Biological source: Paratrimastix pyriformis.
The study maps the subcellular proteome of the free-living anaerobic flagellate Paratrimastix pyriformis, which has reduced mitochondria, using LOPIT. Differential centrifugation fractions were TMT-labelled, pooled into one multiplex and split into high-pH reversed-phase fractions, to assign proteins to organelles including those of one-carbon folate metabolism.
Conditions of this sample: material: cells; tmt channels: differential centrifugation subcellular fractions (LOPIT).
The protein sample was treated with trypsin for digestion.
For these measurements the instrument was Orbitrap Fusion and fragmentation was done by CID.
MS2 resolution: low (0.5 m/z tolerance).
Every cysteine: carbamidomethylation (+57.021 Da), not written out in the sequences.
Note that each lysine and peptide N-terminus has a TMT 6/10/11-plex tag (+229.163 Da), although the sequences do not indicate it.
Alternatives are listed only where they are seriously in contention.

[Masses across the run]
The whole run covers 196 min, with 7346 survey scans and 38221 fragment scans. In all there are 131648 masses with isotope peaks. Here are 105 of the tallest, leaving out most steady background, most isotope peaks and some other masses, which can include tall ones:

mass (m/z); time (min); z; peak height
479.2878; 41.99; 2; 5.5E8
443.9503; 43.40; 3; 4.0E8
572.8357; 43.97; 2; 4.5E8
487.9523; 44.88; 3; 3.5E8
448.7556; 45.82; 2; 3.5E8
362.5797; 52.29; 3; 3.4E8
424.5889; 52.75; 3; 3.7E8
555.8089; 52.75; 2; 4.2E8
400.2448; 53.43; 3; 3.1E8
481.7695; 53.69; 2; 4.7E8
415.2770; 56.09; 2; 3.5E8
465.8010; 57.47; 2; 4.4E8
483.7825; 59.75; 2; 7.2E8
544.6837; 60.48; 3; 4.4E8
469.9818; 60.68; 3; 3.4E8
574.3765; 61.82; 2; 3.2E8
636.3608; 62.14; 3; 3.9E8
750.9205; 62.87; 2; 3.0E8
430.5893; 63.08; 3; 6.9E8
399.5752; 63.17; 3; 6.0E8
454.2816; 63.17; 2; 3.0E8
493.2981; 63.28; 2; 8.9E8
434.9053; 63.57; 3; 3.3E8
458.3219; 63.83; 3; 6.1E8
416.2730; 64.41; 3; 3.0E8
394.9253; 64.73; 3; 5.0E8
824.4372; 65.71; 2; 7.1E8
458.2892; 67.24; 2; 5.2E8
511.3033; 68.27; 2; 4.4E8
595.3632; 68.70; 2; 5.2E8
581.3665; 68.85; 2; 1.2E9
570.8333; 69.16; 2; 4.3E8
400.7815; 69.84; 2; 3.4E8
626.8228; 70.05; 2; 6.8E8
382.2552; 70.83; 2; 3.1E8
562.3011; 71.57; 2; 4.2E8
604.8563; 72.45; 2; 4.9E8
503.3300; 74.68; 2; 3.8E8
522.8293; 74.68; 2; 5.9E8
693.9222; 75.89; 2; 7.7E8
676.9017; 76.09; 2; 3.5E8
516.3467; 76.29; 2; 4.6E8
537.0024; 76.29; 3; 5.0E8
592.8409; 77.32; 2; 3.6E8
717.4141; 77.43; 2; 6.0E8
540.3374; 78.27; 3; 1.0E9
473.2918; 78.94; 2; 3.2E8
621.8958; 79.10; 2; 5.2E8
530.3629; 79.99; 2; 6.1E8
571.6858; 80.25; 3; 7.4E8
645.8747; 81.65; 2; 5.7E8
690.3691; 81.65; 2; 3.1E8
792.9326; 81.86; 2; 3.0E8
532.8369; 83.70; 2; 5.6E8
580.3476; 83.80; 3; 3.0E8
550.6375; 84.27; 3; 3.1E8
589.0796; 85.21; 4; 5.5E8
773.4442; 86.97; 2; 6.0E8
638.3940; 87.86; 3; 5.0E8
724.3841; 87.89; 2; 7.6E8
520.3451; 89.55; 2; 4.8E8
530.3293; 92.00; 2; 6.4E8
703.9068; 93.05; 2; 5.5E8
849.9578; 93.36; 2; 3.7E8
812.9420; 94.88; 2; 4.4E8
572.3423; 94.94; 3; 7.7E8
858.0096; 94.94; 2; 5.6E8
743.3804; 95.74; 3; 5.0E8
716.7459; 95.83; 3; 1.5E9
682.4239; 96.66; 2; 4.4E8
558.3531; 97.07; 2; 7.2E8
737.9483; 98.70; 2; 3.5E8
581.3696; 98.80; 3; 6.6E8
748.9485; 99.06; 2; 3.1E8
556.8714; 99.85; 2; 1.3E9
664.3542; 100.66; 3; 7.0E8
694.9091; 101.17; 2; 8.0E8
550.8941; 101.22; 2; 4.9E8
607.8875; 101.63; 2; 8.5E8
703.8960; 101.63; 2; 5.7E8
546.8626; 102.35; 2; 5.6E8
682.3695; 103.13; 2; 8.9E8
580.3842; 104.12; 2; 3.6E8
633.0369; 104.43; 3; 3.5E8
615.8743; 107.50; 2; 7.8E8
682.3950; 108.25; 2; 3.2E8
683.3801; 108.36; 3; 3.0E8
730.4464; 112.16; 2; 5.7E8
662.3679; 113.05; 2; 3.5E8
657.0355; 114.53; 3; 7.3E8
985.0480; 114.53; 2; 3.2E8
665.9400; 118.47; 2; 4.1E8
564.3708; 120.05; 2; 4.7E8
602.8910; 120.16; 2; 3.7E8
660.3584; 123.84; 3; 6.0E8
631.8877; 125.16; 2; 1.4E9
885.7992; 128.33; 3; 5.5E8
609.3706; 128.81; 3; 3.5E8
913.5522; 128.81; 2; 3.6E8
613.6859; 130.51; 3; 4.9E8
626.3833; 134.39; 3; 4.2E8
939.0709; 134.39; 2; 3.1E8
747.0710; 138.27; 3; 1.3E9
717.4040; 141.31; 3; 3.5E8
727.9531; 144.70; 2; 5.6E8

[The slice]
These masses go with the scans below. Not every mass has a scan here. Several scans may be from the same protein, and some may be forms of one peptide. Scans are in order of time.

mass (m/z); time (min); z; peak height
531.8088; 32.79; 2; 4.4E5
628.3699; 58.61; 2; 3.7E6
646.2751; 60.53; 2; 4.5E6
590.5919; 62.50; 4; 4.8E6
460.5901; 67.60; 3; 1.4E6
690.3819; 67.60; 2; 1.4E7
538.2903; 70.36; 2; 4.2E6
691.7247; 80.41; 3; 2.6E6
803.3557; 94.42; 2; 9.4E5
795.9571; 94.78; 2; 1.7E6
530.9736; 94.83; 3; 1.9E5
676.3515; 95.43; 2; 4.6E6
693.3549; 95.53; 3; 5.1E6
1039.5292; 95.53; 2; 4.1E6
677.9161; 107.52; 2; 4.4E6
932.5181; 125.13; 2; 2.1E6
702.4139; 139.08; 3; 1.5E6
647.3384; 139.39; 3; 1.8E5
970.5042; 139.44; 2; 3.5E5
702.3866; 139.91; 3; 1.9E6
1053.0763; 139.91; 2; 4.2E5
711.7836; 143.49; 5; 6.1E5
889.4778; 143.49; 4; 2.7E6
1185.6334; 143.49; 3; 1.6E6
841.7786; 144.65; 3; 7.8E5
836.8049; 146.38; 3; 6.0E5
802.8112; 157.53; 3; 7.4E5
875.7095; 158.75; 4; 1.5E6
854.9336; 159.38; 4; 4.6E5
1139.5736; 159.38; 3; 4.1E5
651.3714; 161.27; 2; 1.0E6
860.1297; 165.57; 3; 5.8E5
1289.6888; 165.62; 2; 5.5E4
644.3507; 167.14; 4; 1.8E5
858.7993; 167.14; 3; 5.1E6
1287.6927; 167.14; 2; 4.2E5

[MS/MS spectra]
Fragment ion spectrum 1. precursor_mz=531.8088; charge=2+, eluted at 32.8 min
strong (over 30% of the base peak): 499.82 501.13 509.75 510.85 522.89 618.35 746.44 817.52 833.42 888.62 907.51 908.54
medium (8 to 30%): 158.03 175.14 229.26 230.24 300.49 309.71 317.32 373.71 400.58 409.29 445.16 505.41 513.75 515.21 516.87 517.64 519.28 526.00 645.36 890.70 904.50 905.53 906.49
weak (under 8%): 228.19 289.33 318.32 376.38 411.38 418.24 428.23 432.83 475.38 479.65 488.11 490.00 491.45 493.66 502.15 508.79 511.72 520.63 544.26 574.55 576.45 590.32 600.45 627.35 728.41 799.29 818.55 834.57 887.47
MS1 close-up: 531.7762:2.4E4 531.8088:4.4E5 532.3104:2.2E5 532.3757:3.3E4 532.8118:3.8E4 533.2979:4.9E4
Peak annotations: y1-NH3 at 158.03; y1 at 175.14; y2-H2O at 228.19; a1 at 289.33; b1 or y3 at 317.32; y7²⁺ at 373.71; b2 at 418.24; y4-NH3 at 428.23; y4 at 445.16; a3 at 491.45; b3 at 519.28; precursor-H2O²⁺ at 522.89; y5 at 544.26; b4-H2O at 600.45; b4 at 618.35; y6-H2O at 627.35; y6 at 645.36; y7 at 746.44; b6 at 817.52; b6 iso1 at 818.55; b7 at 888.62
Interpretation: STTVQAAR
Conf.: 0.99
Also possible: none
Source protein: Coatomer subunit gamma (PAPYR_2264, A0ABQ8UPY7)

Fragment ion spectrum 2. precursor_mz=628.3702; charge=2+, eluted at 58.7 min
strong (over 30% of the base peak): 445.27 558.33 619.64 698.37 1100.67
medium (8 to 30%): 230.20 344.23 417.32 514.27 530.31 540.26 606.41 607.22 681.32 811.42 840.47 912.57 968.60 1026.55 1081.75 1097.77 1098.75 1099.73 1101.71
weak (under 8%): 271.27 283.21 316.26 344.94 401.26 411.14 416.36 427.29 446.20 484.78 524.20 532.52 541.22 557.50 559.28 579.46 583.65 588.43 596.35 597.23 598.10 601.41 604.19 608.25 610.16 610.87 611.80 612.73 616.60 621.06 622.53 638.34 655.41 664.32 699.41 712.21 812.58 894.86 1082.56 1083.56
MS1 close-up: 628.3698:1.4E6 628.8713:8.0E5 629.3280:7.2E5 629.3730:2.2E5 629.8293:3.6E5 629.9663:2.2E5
Peak annotations: y2-NH3 at 271.27; a1 at 316.26; b1 at 344.23; y3 at 416.36; a2 at 417.32; b2-H2O at 427.29; b2 at 445.27; b2 iso1 at 446.20; a3 at 530.31; b3-H2O at 540.26; b3-H2O iso1 at 541.22; b3 at 558.33; b3 iso1 at 559.28; y5 at 601.41; precursor-H2O²⁺ at 619.64; b4-NH3 at 638.34; b4 at 655.41; y6-NH3 at 681.32; y6 at 698.37; y6 iso1 at 699.41; y7 at 811.42; b6 at 840.47; y8 at 912.57; b7 at 968.60; b8 at 1081.75; b8 iso1 at 1082.56
Interpretation: NTLPGQQLR
Conf.: 0.99
Also possible: none
Source protein: Coatomer subunit gamma (PAPYR_2264, A0ABQ8UPY7)

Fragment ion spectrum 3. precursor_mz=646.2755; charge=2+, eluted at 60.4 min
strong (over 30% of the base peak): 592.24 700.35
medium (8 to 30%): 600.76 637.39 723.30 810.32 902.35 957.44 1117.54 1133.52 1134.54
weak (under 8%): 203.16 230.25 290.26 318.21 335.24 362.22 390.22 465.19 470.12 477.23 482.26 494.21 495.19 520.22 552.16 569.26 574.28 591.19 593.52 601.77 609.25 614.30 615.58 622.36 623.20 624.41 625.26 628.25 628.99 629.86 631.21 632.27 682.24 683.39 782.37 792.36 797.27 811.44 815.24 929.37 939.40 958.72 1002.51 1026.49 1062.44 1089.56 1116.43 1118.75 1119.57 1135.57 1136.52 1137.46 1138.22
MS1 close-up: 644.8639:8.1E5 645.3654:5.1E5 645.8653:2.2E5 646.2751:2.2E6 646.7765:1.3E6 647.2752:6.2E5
Peak annotations: y2-NH3 at 318.21; a1 at 362.22; b1 at 390.22; y3-NH3 at 465.19; b2 at 477.23; y3 at 482.26; y4 at 569.26; b3 at 592.24; precursor-H2O²⁺ at 637.39; y5-H2O at 682.24; y5 at 700.35; b4 at 723.30; b5-H2O at 792.36; b5 at 810.32; b5 iso1 at 811.44; y6 at 815.24; y7 at 902.35; a6 at 929.37; b6-H2O at 939.40; b6 at 957.44; b7 at 1117.54
Interpretation: CSDMSFCR
Conf.: 0.99
Also possible: none
Source protein: Neutral alpha-glucosidase AB (PAPYR_5226, A0ABQ8UL30)

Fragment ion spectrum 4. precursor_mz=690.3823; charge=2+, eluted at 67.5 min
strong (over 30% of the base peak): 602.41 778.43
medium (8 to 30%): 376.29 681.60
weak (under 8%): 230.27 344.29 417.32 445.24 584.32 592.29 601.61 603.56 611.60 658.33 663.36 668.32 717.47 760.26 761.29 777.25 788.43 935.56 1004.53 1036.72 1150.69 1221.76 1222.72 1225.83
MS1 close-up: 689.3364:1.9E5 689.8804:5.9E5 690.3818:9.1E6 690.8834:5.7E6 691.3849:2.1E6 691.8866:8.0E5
Peak annotations: b1 at 344.29; y1 at 376.29; a2 at 417.32; b2 at 445.24; b3 at 592.29; y3 at 602.41; y3 iso1 at 603.56; b4 at 663.36; precursor-H2O²⁺ at 681.60; y4 at 717.47; b5-NH3 at 761.29; b5 at 778.43; y5 at 788.43; y6 at 935.56; b7 at 1004.53; y7 at 1036.72
Interpretation: NTFADPEK
Conf.: 0.99
Also possible: none
Source protein: Neutral alpha-glucosidase AB (PAPYR_5226, A0ABQ8UL30)

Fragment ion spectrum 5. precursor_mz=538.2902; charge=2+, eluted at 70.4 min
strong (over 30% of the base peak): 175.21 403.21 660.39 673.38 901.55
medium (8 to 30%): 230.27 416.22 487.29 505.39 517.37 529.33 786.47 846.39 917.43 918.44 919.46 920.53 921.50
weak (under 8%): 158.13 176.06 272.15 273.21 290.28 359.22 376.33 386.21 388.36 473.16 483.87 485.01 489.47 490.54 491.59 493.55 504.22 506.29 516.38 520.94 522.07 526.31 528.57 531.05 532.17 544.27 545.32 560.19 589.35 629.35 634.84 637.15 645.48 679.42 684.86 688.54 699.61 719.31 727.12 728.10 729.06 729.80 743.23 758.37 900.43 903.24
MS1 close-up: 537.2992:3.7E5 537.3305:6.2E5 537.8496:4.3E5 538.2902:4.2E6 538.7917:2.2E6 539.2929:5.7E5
Peak annotations: y1-NH3 at 158.13; y1 at 175.21; y2-H2O at 272.15; y2-NH3 at 273.21; y2 at 290.28; y3-NH3 at 386.21; a1 at 388.36; y3 at 403.21; b1 at 416.22; b2 at 487.29; a3 at 516.38; b3-H2O at 526.31; precursor-H2O²⁺ at 529.33; b3 at 544.27; y5 at 589.35; y6 at 660.39; b4 at 673.38; b5 at 786.47; b6 at 901.55
Interpretation: WAGEIDR
Conf.: 0.95
Also possible: none
Source protein: GTP-binding protein YPTM1 (PAPYR_11336, A0ABQ8U6T4)

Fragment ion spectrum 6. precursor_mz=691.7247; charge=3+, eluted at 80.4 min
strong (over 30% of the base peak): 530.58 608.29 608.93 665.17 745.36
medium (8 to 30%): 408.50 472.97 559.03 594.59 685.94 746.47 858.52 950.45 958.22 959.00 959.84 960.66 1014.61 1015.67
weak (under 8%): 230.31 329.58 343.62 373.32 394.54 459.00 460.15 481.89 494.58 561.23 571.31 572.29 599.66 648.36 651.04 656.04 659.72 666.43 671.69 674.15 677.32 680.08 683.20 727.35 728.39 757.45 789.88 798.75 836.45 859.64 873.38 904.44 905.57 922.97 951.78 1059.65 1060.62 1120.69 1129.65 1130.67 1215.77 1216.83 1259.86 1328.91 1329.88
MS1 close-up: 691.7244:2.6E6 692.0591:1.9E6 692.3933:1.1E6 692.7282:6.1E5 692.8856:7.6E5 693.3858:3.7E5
Peak annotations: y7²⁺ at 373.32; b3²⁺ at 408.50; b4²⁺ at 472.97; b5²⁺ at 530.58; b6²⁺ at 559.03; y5 at 561.23; b7²⁺ at 608.29; y6 at 648.36; b8-H2O²⁺ at 656.04; b8²⁺ at 665.17; y7-NH3 at 728.39; y7 at 745.36; y7 iso1 at 746.47; y8 at 858.52; y8 iso1 at 859.64; b14²⁺ at 950.45; y10 at 1014.61; b5 at 1059.65; b5 iso1 at 1060.62; y11 at 1129.65; b7 at 1215.77; b8 at 1328.91; b8 iso1 at 1329.88
Interpretation: VKEEDGVIPSTGIDR
Conf.: 0.99
Also possible: none
Source protein: Coatomer subunit gamma (PAPYR_2264, A0ABQ8UPY7)

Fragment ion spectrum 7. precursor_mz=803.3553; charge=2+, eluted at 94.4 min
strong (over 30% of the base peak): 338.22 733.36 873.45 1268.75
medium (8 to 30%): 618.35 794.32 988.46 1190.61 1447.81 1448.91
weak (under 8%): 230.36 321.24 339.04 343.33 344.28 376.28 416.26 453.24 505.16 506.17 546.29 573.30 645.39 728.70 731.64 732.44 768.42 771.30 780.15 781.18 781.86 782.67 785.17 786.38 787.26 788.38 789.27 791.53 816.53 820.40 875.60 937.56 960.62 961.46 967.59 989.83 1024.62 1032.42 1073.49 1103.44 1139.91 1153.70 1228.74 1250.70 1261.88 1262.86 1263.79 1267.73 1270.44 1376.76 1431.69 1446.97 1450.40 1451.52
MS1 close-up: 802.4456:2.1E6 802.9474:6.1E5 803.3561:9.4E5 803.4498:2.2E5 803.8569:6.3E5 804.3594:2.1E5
Peak annotations: y2-NH3 at 321.24; y2 at 338.22; b1 at 416.26; y3 at 453.24; b3 at 618.35; b4 at 733.36; y6-H2O at 768.42; precursor-H2O²⁺ at 794.32; b5 at 820.40; y7 at 873.45; b6 at 967.59; y8 at 988.46; b7 at 1024.62; y9 at 1103.44; b8 at 1153.70; y10 at 1190.61; b9-H2O at 1250.70; b9 at 1268.75; b10 at 1431.69
Interpretation: WSDDSFGEDYR
Conf.: 0.99
Also possible: none
Source protein: GTP-binding protein YPTM1 (PAPYR_11336, A0ABQ8U6T4)

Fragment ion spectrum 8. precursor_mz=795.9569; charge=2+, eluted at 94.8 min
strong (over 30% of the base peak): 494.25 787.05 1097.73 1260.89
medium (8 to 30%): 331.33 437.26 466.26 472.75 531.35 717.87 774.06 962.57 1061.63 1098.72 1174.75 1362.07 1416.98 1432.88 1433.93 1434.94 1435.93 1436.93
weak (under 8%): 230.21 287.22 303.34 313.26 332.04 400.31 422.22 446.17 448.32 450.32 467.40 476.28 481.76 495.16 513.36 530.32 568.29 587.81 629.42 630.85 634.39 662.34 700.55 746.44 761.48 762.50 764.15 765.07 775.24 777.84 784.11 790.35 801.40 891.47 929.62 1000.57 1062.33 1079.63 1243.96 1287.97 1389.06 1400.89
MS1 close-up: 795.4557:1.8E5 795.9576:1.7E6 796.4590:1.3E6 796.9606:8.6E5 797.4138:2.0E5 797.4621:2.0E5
Peak annotations: y2-NH3 at 287.22; a1 at 303.34; b1 at 331.33; y3-NH3 at 400.31; a2 at 466.26; b2-H2O at 476.28; b2 at 494.25; b2 iso1 at 495.16; y4-NH3 at 513.36; y4 at 530.32; y5 at 629.42; y11²⁺ at 630.85; a4 at 634.39; b4 at 662.34; y6 at 700.55; a5 at 762.50; precursor-H2O²⁺ at 787.05; b6 at 891.47; y8 at 929.62; b7 at 962.57; y9 at 1000.57; b8 at 1061.63; y10-H2O at 1079.63; y10 at 1097.73; y10 iso1 at 1098.72; b9 at 1174.75; y11 at 1260.89; b10 at 1287.97; b11 at 1416.98
Interpretation: TYPAQTAVLLER
Conf.: 0.99
Also possible: none
Source protein: WWE domain-containing protein (PAPYR_2623, A0ABQ8UWL8)

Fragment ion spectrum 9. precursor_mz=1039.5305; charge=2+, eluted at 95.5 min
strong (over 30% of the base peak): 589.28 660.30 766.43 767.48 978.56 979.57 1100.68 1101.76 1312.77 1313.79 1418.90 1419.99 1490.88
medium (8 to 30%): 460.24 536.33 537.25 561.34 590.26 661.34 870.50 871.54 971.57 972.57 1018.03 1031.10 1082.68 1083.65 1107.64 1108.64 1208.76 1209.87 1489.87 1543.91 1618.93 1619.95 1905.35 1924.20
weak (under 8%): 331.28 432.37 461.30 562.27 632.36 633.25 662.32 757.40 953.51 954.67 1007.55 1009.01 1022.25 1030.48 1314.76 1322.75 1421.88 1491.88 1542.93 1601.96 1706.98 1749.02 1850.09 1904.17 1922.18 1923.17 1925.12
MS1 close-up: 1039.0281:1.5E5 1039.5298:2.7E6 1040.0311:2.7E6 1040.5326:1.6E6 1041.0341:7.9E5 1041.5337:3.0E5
Peak annotations: b1 at 331.28; a2 at 432.37; b2 at 460.24; b2 iso1 at 461.30; y4 at 536.33; y4 iso1 at 537.25; a3 at 561.34; b3 at 589.28; b3 iso1 at 590.26; a4 at 632.36; b4 at 660.30; b4 iso1 at 661.34; b5 at 757.40; y6 at 766.43; y6 iso1 at 767.48; b6 at 870.50; b6 iso1 at 871.54; b7-H2O at 953.51; b7 at 971.57; y8 at 978.56; y8 iso1 at 979.57; precursor-H2O²⁺ at 1030.48; b8-H2O at 1082.68; b8 at 1100.68; b8 iso1 at 1101.76; y9 at 1107.64; y10 at 1208.76; y10 iso1 at 1209.87; b10 at 1312.77; y12 at 1418.90; y13 at 1489.87; b12 at 1542.93; b12 iso1 at 1543.91; y14-NH3 at 1601.96; y14 at 1618.93; b15 at 1904.17
Interpretation: TEEAPLTEPDTEYVVR
Conf.: 0.99
Also possible: none
Source protein: Coatomer subunit gamma (PAPYR_2264, A0ABQ8UPY7)

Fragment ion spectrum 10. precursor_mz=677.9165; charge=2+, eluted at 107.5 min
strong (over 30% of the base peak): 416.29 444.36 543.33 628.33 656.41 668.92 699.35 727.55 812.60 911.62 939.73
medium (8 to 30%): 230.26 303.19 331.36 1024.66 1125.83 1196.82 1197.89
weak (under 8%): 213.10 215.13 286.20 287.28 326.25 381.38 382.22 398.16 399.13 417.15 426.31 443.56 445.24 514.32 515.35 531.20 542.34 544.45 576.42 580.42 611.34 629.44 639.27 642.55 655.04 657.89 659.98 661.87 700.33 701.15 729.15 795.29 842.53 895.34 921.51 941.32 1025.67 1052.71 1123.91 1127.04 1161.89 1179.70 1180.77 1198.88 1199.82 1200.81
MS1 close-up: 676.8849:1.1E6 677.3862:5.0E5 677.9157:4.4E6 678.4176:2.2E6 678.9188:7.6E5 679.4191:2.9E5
Peak annotations: y3-NH3 at 286.20; y3 or a1 at 303.19; b1 at 331.36; y4 or a2 at 416.29; b2-H2O at 426.31; b2 at 444.36; b2 iso1 at 445.24; a3 at 515.35; y5 at 531.20; b3 at 543.33; b3 iso1 at 544.45; y6-NH3 at 611.34; y6 at 628.33; y6 iso1 at 629.44; b4 at 656.41; precursor-H2O²⁺ at 668.92; y7 at 699.35; y7 iso1 at 700.33; b5 at 727.55; y8 at 812.60; y9 at 911.62; b7-H2O at 921.51; b7 at 939.73; y10 at 1024.66; y10 iso1 at 1025.67; b8 at 1052.71; b9 at 1123.91; b10 at 1180.77
Interpretation: TLVIAPDLAGR
Conf.: 0.99
Also possible: none
Source protein: Neutral alpha-glucosidase AB (PAPYR_5226, A0ABQ8UL30)

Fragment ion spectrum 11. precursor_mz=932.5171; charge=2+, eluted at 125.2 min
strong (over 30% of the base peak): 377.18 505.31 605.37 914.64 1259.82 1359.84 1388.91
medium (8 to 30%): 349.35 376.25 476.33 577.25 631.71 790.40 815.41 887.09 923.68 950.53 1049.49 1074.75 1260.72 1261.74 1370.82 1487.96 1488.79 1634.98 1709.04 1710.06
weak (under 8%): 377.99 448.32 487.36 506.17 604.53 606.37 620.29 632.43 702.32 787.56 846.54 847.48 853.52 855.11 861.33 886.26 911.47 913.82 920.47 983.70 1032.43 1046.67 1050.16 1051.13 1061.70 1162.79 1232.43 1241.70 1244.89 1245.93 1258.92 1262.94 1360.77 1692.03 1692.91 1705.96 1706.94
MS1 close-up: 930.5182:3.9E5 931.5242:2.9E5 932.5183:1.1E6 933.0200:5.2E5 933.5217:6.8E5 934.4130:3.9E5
Peak annotations: a1 at 349.35; y1 at 376.25; b1 at 377.18; b1 iso1 at 377.99; a2 at 448.32; b2 at 476.33; y2-H2O at 487.36; y2 at 505.31; y2 iso1 at 506.17; a3 at 577.25; b3 at 605.37; b3 iso1 at 606.37; y3 at 620.29; b4 at 702.32; a5 at 787.56; y5 at 790.40; b5 at 815.41; b6 at 914.64; precursor-H2O²⁺ at 923.68; y6 at 950.53; y7-NH3 at 1032.43; a7 at 1046.67; y7 at 1049.49; b7 at 1074.75; y8 at 1162.79; y9-H2O at 1241.70; b9 at 1244.89; b9 iso1 at 1245.93; y9 at 1259.82; y9 iso1 at 1260.72; b10 at 1359.84; b10 iso1 at 1360.77; y10-H2O at 1370.82; y10 at 1388.91; y11 at 1487.96
Interpretation: FVEPIVCGLDEK
Conf.: 0.99
Also possible: none
Source protein: Proteasome subunit beta type-3 (PAPYR_2244, A0ABQ8UPX2)

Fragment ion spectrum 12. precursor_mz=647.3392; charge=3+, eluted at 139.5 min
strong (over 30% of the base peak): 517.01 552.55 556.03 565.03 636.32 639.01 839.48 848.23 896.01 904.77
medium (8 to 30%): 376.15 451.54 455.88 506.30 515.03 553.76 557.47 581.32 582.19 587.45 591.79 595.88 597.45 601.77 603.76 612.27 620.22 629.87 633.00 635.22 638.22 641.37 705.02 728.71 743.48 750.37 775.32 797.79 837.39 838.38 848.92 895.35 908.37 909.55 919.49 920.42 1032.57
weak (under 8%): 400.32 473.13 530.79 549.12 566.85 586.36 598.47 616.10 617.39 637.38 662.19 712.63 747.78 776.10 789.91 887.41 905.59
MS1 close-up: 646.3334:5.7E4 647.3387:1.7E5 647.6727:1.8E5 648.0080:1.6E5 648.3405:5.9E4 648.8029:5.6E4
Peak annotations: b8²⁺ at 517.01; y10-H2O²⁺ at 530.79; b9²⁺ at 552.55; b10²⁺ at 595.88; y5 at 635.22; precursor-H2O³⁺ at 641.37; y6 at 750.37; y7 at 837.39; y7 iso1 at 838.38; b14²⁺ at 848.23; b15²⁺ at 904.77; y8 at 908.37; y8 iso1 at 909.55; b7 at 919.49; b7 iso1 at 920.42; b8 at 1032.57
Interpretation: ILVGYSGLASDCQTLN
Conf.: 0.90
Also possible: none
Source protein: Proteasome subunit beta type-3 (PAPYR_2244, A0ABQ8UPX2)

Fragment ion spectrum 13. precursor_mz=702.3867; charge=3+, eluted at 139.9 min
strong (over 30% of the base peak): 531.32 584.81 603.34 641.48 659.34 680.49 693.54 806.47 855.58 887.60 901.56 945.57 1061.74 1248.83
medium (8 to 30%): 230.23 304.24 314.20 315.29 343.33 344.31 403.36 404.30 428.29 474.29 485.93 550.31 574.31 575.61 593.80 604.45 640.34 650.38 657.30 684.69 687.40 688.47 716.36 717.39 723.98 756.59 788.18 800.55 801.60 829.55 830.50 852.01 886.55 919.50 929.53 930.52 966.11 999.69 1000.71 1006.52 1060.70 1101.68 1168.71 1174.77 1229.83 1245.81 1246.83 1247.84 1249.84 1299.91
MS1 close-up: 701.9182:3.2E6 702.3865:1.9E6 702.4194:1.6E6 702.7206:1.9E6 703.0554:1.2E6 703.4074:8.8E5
Peak annotations: y2 at 304.24; y3 at 403.36; y4 at 531.32; b8²⁺ at 550.31; b9-H2O²⁺ at 584.81; b9²⁺ at 593.80; b10-H2O²⁺ at 641.48; b10²⁺ at 650.38; b4 at 657.30; y5 at 659.34; b11²⁺ at 723.98; b5 at 756.59; b12²⁺ at 788.18; y6 at 806.47; b13²⁺ at 852.01; b6 at 855.58; b14²⁺ at 901.56; y7 at 919.50; b15²⁺ at 966.11; y8 at 1006.52; b9-H2O at 1168.71; b10 at 1299.91
Interpretation: VLSQVVDESLFQQVER
Conf.: 0.99
Also possible: none
Source protein: Coatomer subunit gamma (PAPYR_2264, A0ABQ8UPY7)

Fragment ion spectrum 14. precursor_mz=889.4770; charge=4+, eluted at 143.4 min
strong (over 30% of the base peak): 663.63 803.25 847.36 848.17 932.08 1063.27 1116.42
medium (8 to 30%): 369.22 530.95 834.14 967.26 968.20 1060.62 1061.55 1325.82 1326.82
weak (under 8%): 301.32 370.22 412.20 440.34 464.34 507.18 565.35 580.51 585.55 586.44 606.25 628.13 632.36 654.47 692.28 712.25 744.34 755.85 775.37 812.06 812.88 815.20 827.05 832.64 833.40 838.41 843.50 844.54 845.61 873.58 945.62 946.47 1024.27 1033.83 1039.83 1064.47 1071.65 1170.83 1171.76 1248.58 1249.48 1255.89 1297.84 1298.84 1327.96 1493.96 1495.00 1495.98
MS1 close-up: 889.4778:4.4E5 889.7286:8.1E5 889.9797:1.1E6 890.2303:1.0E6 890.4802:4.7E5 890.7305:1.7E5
Peak annotations: b1 at 301.32; y3 at 369.22; y3 iso1 at 370.22; y4 at 440.34; b2 at 464.34; y10²⁺ at 530.95; y11²⁺ at 580.51; b4 at 632.36; b11²⁺ at 663.63; y7 at 775.37; y16²⁺ at 833.40; b6 at 843.50; b6 iso1 at 844.54; y19²⁺ at 967.26; y10 at 1060.62; y10 iso1 at 1061.55; b11 at 1325.82; b11 iso1 at 1326.82
Interpretation: AYPAPNPADQAPSLAPVPPALQVPSTSTFAPPR
Conf.: 0.90
Also possible: none
Source protein: Neutral alpha-glucosidase AB (PAPYR_5226, A0ABQ8UL30)

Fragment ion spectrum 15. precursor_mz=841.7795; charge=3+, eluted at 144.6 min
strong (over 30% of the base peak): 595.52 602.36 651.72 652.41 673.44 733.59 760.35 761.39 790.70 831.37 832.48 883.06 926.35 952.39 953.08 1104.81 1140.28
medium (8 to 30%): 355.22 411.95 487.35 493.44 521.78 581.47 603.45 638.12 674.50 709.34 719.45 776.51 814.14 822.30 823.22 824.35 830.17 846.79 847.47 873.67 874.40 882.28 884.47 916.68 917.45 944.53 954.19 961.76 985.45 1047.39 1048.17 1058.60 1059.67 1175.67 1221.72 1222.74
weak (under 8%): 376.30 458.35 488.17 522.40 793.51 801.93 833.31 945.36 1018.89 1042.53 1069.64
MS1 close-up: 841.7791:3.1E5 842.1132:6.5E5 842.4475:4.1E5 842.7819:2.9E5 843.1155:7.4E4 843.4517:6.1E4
Peak annotations: b4²⁺ at 355.22; b5²⁺ at 411.95; b2 at 458.35; y5 at 487.35; b6²⁺ at 493.44; b7²⁺ at 521.78; b8²⁺ or b3 at 595.52; y6 at 602.36; y6 iso1 at 603.45; y7 at 673.44; y7 iso1 at 674.50; b4 at 709.34; b10²⁺ at 733.59; y8 at 760.35; y8 iso1 at 761.39; b11²⁺ at 790.70; b5 at 822.30; b5 iso1 at 823.22; y9 at 831.37; y9 iso1 at 832.48; b13-H2O²⁺ at 873.67; b14²⁺ at 926.35; y10 at 944.53; y10 iso1 at 945.36; b15²⁺ at 961.76; b6 at 985.45; b16²⁺ at 1018.89; b7 at 1042.53; y11 at 1058.60; y11 iso1 at 1059.67; y12 at 1221.72; y12 iso1 at 1222.74
Interpretation: EVHNIYGFLYNLASAN(+0.98)GLAAR
Conf.: 0.95
Also possible: none
Source protein: Neutral alpha-glucosidase AB (PAPYR_5226, A0ABQ8UL30)

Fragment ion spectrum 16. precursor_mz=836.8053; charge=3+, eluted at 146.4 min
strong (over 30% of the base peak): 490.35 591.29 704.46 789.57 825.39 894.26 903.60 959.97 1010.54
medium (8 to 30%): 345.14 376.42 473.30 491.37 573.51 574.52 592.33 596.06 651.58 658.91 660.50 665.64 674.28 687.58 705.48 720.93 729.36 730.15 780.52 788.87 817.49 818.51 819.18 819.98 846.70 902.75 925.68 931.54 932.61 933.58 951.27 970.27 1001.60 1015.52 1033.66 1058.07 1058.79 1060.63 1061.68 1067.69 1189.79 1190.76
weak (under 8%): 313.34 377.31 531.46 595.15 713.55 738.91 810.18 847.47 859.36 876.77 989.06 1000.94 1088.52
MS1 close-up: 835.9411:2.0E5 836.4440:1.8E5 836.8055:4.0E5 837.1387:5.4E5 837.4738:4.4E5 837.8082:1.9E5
Peak annotations: y1 at 376.42; y1 iso1 at 377.31; y2-NH3 at 473.30; y2 at 490.35; y2 iso1 at 491.37; b3-H2O or y3-H2O at 573.51; y3 or b3 at 591.29; y10²⁺ at 660.50; b10²⁺ at 674.28; y4 or b4 at 704.46; b11-H2O²⁺ at 729.36; b12²⁺ at 788.87; y5 or b5 at 817.49; b13²⁺ or y13²⁺ at 846.70; b14-H2O²⁺ or y14-H2O²⁺ at 894.26; b6 at 931.54; y6 at 932.61; y6 iso1 at 933.58; y15²⁺ or b15²⁺ at 959.97; b16-H2O²⁺ at 1000.94; b16²⁺ at 1010.54; y7-H2O at 1015.52; y7 at 1033.66; b17-H2O²⁺ at 1058.07; b7 at 1060.63; b7 iso1 at 1061.68; b8 at 1189.79; b8 iso1 at 1190.76
Interpretation: ITFLLNEEGTQTDLLTNK
Conf.: 0.99
Also possible: none
Source protein: WWE domain-containing protein (PAPYR_2623, A0ABQ8UWL8)

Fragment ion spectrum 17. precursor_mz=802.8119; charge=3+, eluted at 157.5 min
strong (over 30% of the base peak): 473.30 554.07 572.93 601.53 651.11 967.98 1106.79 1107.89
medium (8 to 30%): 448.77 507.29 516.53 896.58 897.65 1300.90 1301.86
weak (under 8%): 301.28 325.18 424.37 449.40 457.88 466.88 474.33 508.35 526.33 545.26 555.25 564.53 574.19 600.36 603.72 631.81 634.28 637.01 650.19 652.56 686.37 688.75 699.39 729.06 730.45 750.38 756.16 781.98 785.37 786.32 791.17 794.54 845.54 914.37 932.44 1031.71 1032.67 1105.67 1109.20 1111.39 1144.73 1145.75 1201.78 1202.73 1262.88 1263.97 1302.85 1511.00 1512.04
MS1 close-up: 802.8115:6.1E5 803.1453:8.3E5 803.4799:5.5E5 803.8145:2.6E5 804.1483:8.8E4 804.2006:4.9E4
Peak annotations: b1 at 301.28; y6²⁺ at 448.77; y2 at 473.30; y2 iso1 at 474.33; b8-H2O²⁺ at 507.29; b8²⁺ at 516.53; b3 at 526.33; y8²⁺ at 554.07; b9²⁺ at 572.93; b10²⁺ at 601.53; y9²⁺ at 603.72; b11²⁺ at 651.11; y4 at 686.37; y11²⁺ at 688.75; b5 at 730.45; b13²⁺ at 756.16; b6 at 845.54; y6 at 896.58; y6 iso1 at 897.65; b7 at 932.44; b17²⁺ at 967.98; b8 at 1031.71; b8 iso1 at 1032.67; y8 at 1106.79; b9 at 1144.73; b9 iso1 at 1145.75; b10 at 1201.78; b10 iso1 at 1202.73; y10 at 1262.88; y10 iso1 at 1263.97; b11 at 1300.90; b11 iso1 at 1301.86; b13 at 1511.00
Interpretation: APQGFDSVLGVPLPLNVPK
Conf.: 0.99
Also possible: none
Source protein: WWE domain-containing protein (PAPYR_2623, A0ABQ8UWL8)

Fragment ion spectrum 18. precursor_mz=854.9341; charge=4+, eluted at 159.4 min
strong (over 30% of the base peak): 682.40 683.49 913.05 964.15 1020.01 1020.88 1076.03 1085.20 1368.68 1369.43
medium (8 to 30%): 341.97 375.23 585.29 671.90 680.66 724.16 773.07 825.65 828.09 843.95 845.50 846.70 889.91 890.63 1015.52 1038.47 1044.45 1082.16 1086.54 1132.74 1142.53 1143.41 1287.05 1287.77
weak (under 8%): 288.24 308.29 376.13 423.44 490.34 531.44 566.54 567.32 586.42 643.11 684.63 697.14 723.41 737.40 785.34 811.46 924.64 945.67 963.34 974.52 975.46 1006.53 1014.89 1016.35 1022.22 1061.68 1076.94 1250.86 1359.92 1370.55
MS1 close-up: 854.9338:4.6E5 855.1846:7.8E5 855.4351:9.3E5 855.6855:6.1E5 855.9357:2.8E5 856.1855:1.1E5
Peak annotations: y2 at 288.24; y6²⁺ at 341.97; y3 at 375.23; y7²⁺ at 423.44; y5-H2O at 567.32; y5 at 585.29; y5 iso1 at 586.42; y6 at 682.40; y6 iso1 at 683.49; b5-NH3 at 723.41; b13²⁺ at 825.65; y7 at 845.50; b14²⁺ at 889.91; y8 at 974.52; b16²⁺ at 1020.01; y16²⁺ at 1020.88; b17-H2O²⁺ or b17-NH3²⁺ at 1076.03; b18²⁺ at 1142.53; b20²⁺ at 1287.05
Interpretation: IPTAQTDGLLHLCEFIEDCEYPPLSIR
Conf.: 0.99
Also possible: none
Source protein: Coatomer subunit gamma (PAPYR_2264, A0ABQ8UPY7)

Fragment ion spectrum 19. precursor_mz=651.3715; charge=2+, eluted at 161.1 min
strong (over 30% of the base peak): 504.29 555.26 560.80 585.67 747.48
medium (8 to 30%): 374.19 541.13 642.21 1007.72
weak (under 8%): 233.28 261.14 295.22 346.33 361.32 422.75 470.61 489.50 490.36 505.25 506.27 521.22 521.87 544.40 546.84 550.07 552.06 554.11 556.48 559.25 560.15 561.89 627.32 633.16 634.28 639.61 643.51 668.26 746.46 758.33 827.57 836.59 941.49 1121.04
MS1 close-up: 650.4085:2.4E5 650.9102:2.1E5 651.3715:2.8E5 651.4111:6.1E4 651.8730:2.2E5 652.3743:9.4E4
Peak annotations: y2 at 295.22; b2-NH3 at 504.29; b2-NH3 iso1 at 505.25; b2 at 521.22; y4 at 555.26; b3 at 634.28; precursor-H2O²⁺ at 642.21; b4 at 747.48; b5-NH3 at 827.57; b6 at 1007.72
Interpretation: YQLLPYLY
Conf.: 0.99
Also possible: none
Source protein: Neutral alpha-glucosidase AB (PAPYR_5226, A0ABQ8UL30)

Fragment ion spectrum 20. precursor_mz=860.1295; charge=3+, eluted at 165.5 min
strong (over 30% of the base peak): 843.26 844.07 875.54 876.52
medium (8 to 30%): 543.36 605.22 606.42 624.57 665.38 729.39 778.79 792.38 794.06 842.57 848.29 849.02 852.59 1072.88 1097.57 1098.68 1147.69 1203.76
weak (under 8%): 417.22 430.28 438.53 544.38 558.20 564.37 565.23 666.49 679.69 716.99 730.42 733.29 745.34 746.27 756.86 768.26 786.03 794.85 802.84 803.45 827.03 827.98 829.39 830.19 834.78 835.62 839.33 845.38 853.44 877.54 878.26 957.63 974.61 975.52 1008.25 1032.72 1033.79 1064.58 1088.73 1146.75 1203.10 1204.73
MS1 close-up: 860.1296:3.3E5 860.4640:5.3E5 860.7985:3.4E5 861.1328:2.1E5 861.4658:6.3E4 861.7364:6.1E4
Peak annotations: y3 at 417.22; b2 at 430.28; b3 at 543.36; y4 at 564.37; b9²⁺ at 624.57; y5 at 665.38; y12²⁺ at 716.99; b5 at 729.39; b5 iso1 at 730.42; b12-H2O²⁺ at 794.06; b6 at 842.57; b13²⁺ at 852.59; y7 at 875.54; y7 iso1 at 876.52; y8 at 974.61; b7 at 1032.72; b17-H2O²⁺ at 1072.88; y9 at 1088.73; b8 at 1146.75; y10 at 1203.76; y10 iso1 at 1204.73
Interpretation: SILGEIW(+3.99)NTQDNVPLTFELR
Conf.: 0.90
Also possible: none
Source protein: Neutral alpha-glucosidase AB (PAPYR_5226, A0ABQ8UL30)

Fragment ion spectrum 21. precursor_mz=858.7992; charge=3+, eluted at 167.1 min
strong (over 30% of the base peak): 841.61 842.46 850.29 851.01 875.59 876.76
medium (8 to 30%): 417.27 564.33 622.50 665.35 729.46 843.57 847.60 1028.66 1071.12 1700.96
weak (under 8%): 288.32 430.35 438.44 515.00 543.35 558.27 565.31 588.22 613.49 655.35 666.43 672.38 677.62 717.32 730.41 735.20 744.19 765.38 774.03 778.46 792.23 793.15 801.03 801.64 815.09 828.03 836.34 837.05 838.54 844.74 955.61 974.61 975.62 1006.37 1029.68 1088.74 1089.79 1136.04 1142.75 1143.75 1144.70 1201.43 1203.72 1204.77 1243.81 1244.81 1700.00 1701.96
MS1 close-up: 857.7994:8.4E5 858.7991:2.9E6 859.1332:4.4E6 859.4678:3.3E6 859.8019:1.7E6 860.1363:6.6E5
Against scan 20, this peptide measures about 3.99 Da lighter. The peaks in common include that scan's b6, y3, y4, y5, y7, y8, y9 and y10. Shifted by that mass, divided by the ion's charge: scan 20's b7 to 1028.66, b8 to 1142.75, b9²⁺ to 622.50, b13²⁺ to 850.29.
Peak annotations: y2 at 288.32; y3 at 417.27; b2 at 430.35; y7²⁺ at 438.44; b3 at 543.35; y4 at 564.33; y4 iso1 at 565.31; b9²⁺ at 622.50; y5 at 665.35; b5 at 729.46; b5 iso1 at 730.41; y13²⁺ at 774.03; y6 at 778.46; b12²⁺ at 801.03; b13-H2O²⁺ at 841.61; b6 at 842.46; b6 iso1 at 843.57; b13²⁺ at 850.29; y7 at 875.59; y7 iso1 at 876.76; y8 at 974.61; y8 iso1 at 975.62; b7 at 1028.66; b7 iso1 at 1029.68; y9 at 1088.74; y9 iso1 at 1089.79; b8 at 1142.75; b8 iso1 at 1143.75; y10 at 1203.72; b9 at 1243.81; b9 iso1 at 1244.81; b13 at 1700.00
Interpretation: SILGEIWNTQDNVPLTFELR
Conf.: 0.99
Also possible: none
Source protein: Neutral alpha-glucosidase AB (PAPYR_5226, A0ABQ8UL30)

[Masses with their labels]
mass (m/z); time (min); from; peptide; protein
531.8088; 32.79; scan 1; STTVQAAR; Coatomer subunit gamma (A0ABQ8UPY7)
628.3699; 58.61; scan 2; NTLPGQQLR; Coatomer subunit gamma (A0ABQ8UPY7)
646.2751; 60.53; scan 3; CSDMSFCR; Neutral alpha-glucosidase AB (A0ABQ8UL30)
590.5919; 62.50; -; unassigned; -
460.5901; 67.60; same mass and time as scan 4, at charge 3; NTFADPEK; Neutral alpha-glucosidase AB (A0ABQ8UL30)
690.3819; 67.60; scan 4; NTFADPEK; Neutral alpha-glucosidase AB (A0ABQ8UL30)
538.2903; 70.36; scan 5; WAGEIDR; GTP-binding protein YPTM1 (A0ABQ8U6T4)
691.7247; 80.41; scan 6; VKEEDGVIPSTGIDR; Coatomer subunit gamma (A0ABQ8UPY7)
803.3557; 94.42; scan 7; WSDDSFGEDYR; GTP-binding protein YPTM1 (A0ABQ8U6T4)
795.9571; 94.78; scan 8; TYPAQTAVLLER; WWE domain-containing protein (A0ABQ8UWL8)
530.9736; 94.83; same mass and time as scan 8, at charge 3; TYPAQTAVLLER; WWE domain-containing protein (A0ABQ8UWL8)
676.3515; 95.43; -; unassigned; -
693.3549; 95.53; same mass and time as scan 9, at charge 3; TEEAPLTEPDTEYVVR; Coatomer subunit gamma (A0ABQ8UPY7)
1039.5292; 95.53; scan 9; TEEAPLTEPDTEYVVR; Coatomer subunit gamma (A0ABQ8UPY7)
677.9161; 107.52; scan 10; TLVIAPDLAGR; Neutral alpha-glucosidase AB (A0ABQ8UL30)
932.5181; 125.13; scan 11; FVEPIVCGLDEK; Proteasome subunit beta type-3 (A0ABQ8UPX2)
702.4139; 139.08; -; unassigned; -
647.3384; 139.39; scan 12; ILVGYSGLASDCQTLN; Proteasome subunit beta type-3 (A0ABQ8UPX2)
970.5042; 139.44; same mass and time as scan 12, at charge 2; ILVGYSGLASDCQTLN; Proteasome subunit beta type-3 (A0ABQ8UPX2)
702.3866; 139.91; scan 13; VLSQVVDESLFQQVER; Coatomer subunit gamma (A0ABQ8UPY7)
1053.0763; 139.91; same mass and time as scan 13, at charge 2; VLSQVVDESLFQQVER; Coatomer subunit gamma (A0ABQ8UPY7)
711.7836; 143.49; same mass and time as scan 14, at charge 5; AYPAPNPADQAPSLAPVPPALQVPSTSTFAPPR; Neutral alpha-glucosidase AB (A0ABQ8UL30)
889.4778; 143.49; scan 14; AYPAPNPADQAPSLAPVPPALQVPSTSTFAPPR; Neutral alpha-glucosidase AB (A0ABQ8UL30)
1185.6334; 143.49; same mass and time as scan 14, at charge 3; AYPAPNPADQAPSLAPVPPALQVPSTSTFAPPR; Neutral alpha-glucosidase AB (A0ABQ8UL30)
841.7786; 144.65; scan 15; EVHNIYGFLYNLASAN(+0.98)GLAAR; Neutral alpha-glucosidase AB (A0ABQ8UL30)
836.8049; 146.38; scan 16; ITFLLNEEGTQTDLLTNK; WWE domain-containing protein (A0ABQ8UWL8)
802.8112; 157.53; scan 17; APQGFDSVLGVPLPLNVPK; WWE domain-containing protein (A0ABQ8UWL8)
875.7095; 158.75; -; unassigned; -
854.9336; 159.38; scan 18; IPTAQTDGLLHLCEFIEDCEYPPLSIR; Coatomer subunit gamma (A0ABQ8UPY7)
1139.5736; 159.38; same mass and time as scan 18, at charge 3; IPTAQTDGLLHLCEFIEDCEYPPLSIR; Coatomer subunit gamma (A0ABQ8UPY7)
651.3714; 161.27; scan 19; YQLLPYLY; Neutral alpha-glucosidase AB (A0ABQ8UL30)
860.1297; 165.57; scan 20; SILGEIW(+3.99)NTQDNVPLTFELR; Neutral alpha-glucosidase AB (A0ABQ8UL30)
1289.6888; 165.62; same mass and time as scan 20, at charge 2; SILGEIW(+3.99)NTQDNVPLTFELR; Neutral alpha-glucosidase AB (A0ABQ8UL30)
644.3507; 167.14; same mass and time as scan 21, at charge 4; SILGEIWNTQDNVPLTFELR; Neutral alpha-glucosidase AB (A0ABQ8UL30)
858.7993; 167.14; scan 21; SILGEIWNTQDNVPLTFELR; Neutral alpha-glucosidase AB (A0ABQ8UL30)
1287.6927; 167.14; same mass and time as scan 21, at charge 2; SILGEIWNTQDNVPLTFELR; Neutral alpha-glucosidase AB (A0ABQ8UL30)

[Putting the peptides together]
- Scans 1, 2, 6, 9, 13 and 18: 6 peptides of Coatomer subunit gamma (PAPYR_2264, A0ABQ8UPY7). These scans cover residues 86-108, 203-218, 506-532, 779-794 and 812-820 of its 1022 residues.
- Scans 3, 4, 10, 14, 15, 19, 20 and 21: 7 peptides of Neutral alpha-glucosidase AB (PAPYR_5226, A0ABQ8UL30). These scans cover residues 31-38, 62-81, 358-365, 555-575, 689-696, 811-821 and 857-889 of its 968 residues.
- Scans 5 and 7: 2 peptides of GTP-binding protein YPTM1 (PAPYR_11336, A0ABQ8U6T4). These scans cover residues 85-95 and 159-165 of its 239 residues.
- Scans 8, 16 and 17: 3 peptides of WWE domain-containing protein (PAPYR_2623, A0ABQ8UWL8). These scans cover residues 46-63, 87-98 and 359-377 of its 419 residues.
- Scans 11 and 12: 2 peptides of Proteasome subunit beta type-3 (PAPYR_2244, A0ABQ8UPX2). These scans cover residues 49-64 and 104-115 of its 204 residues.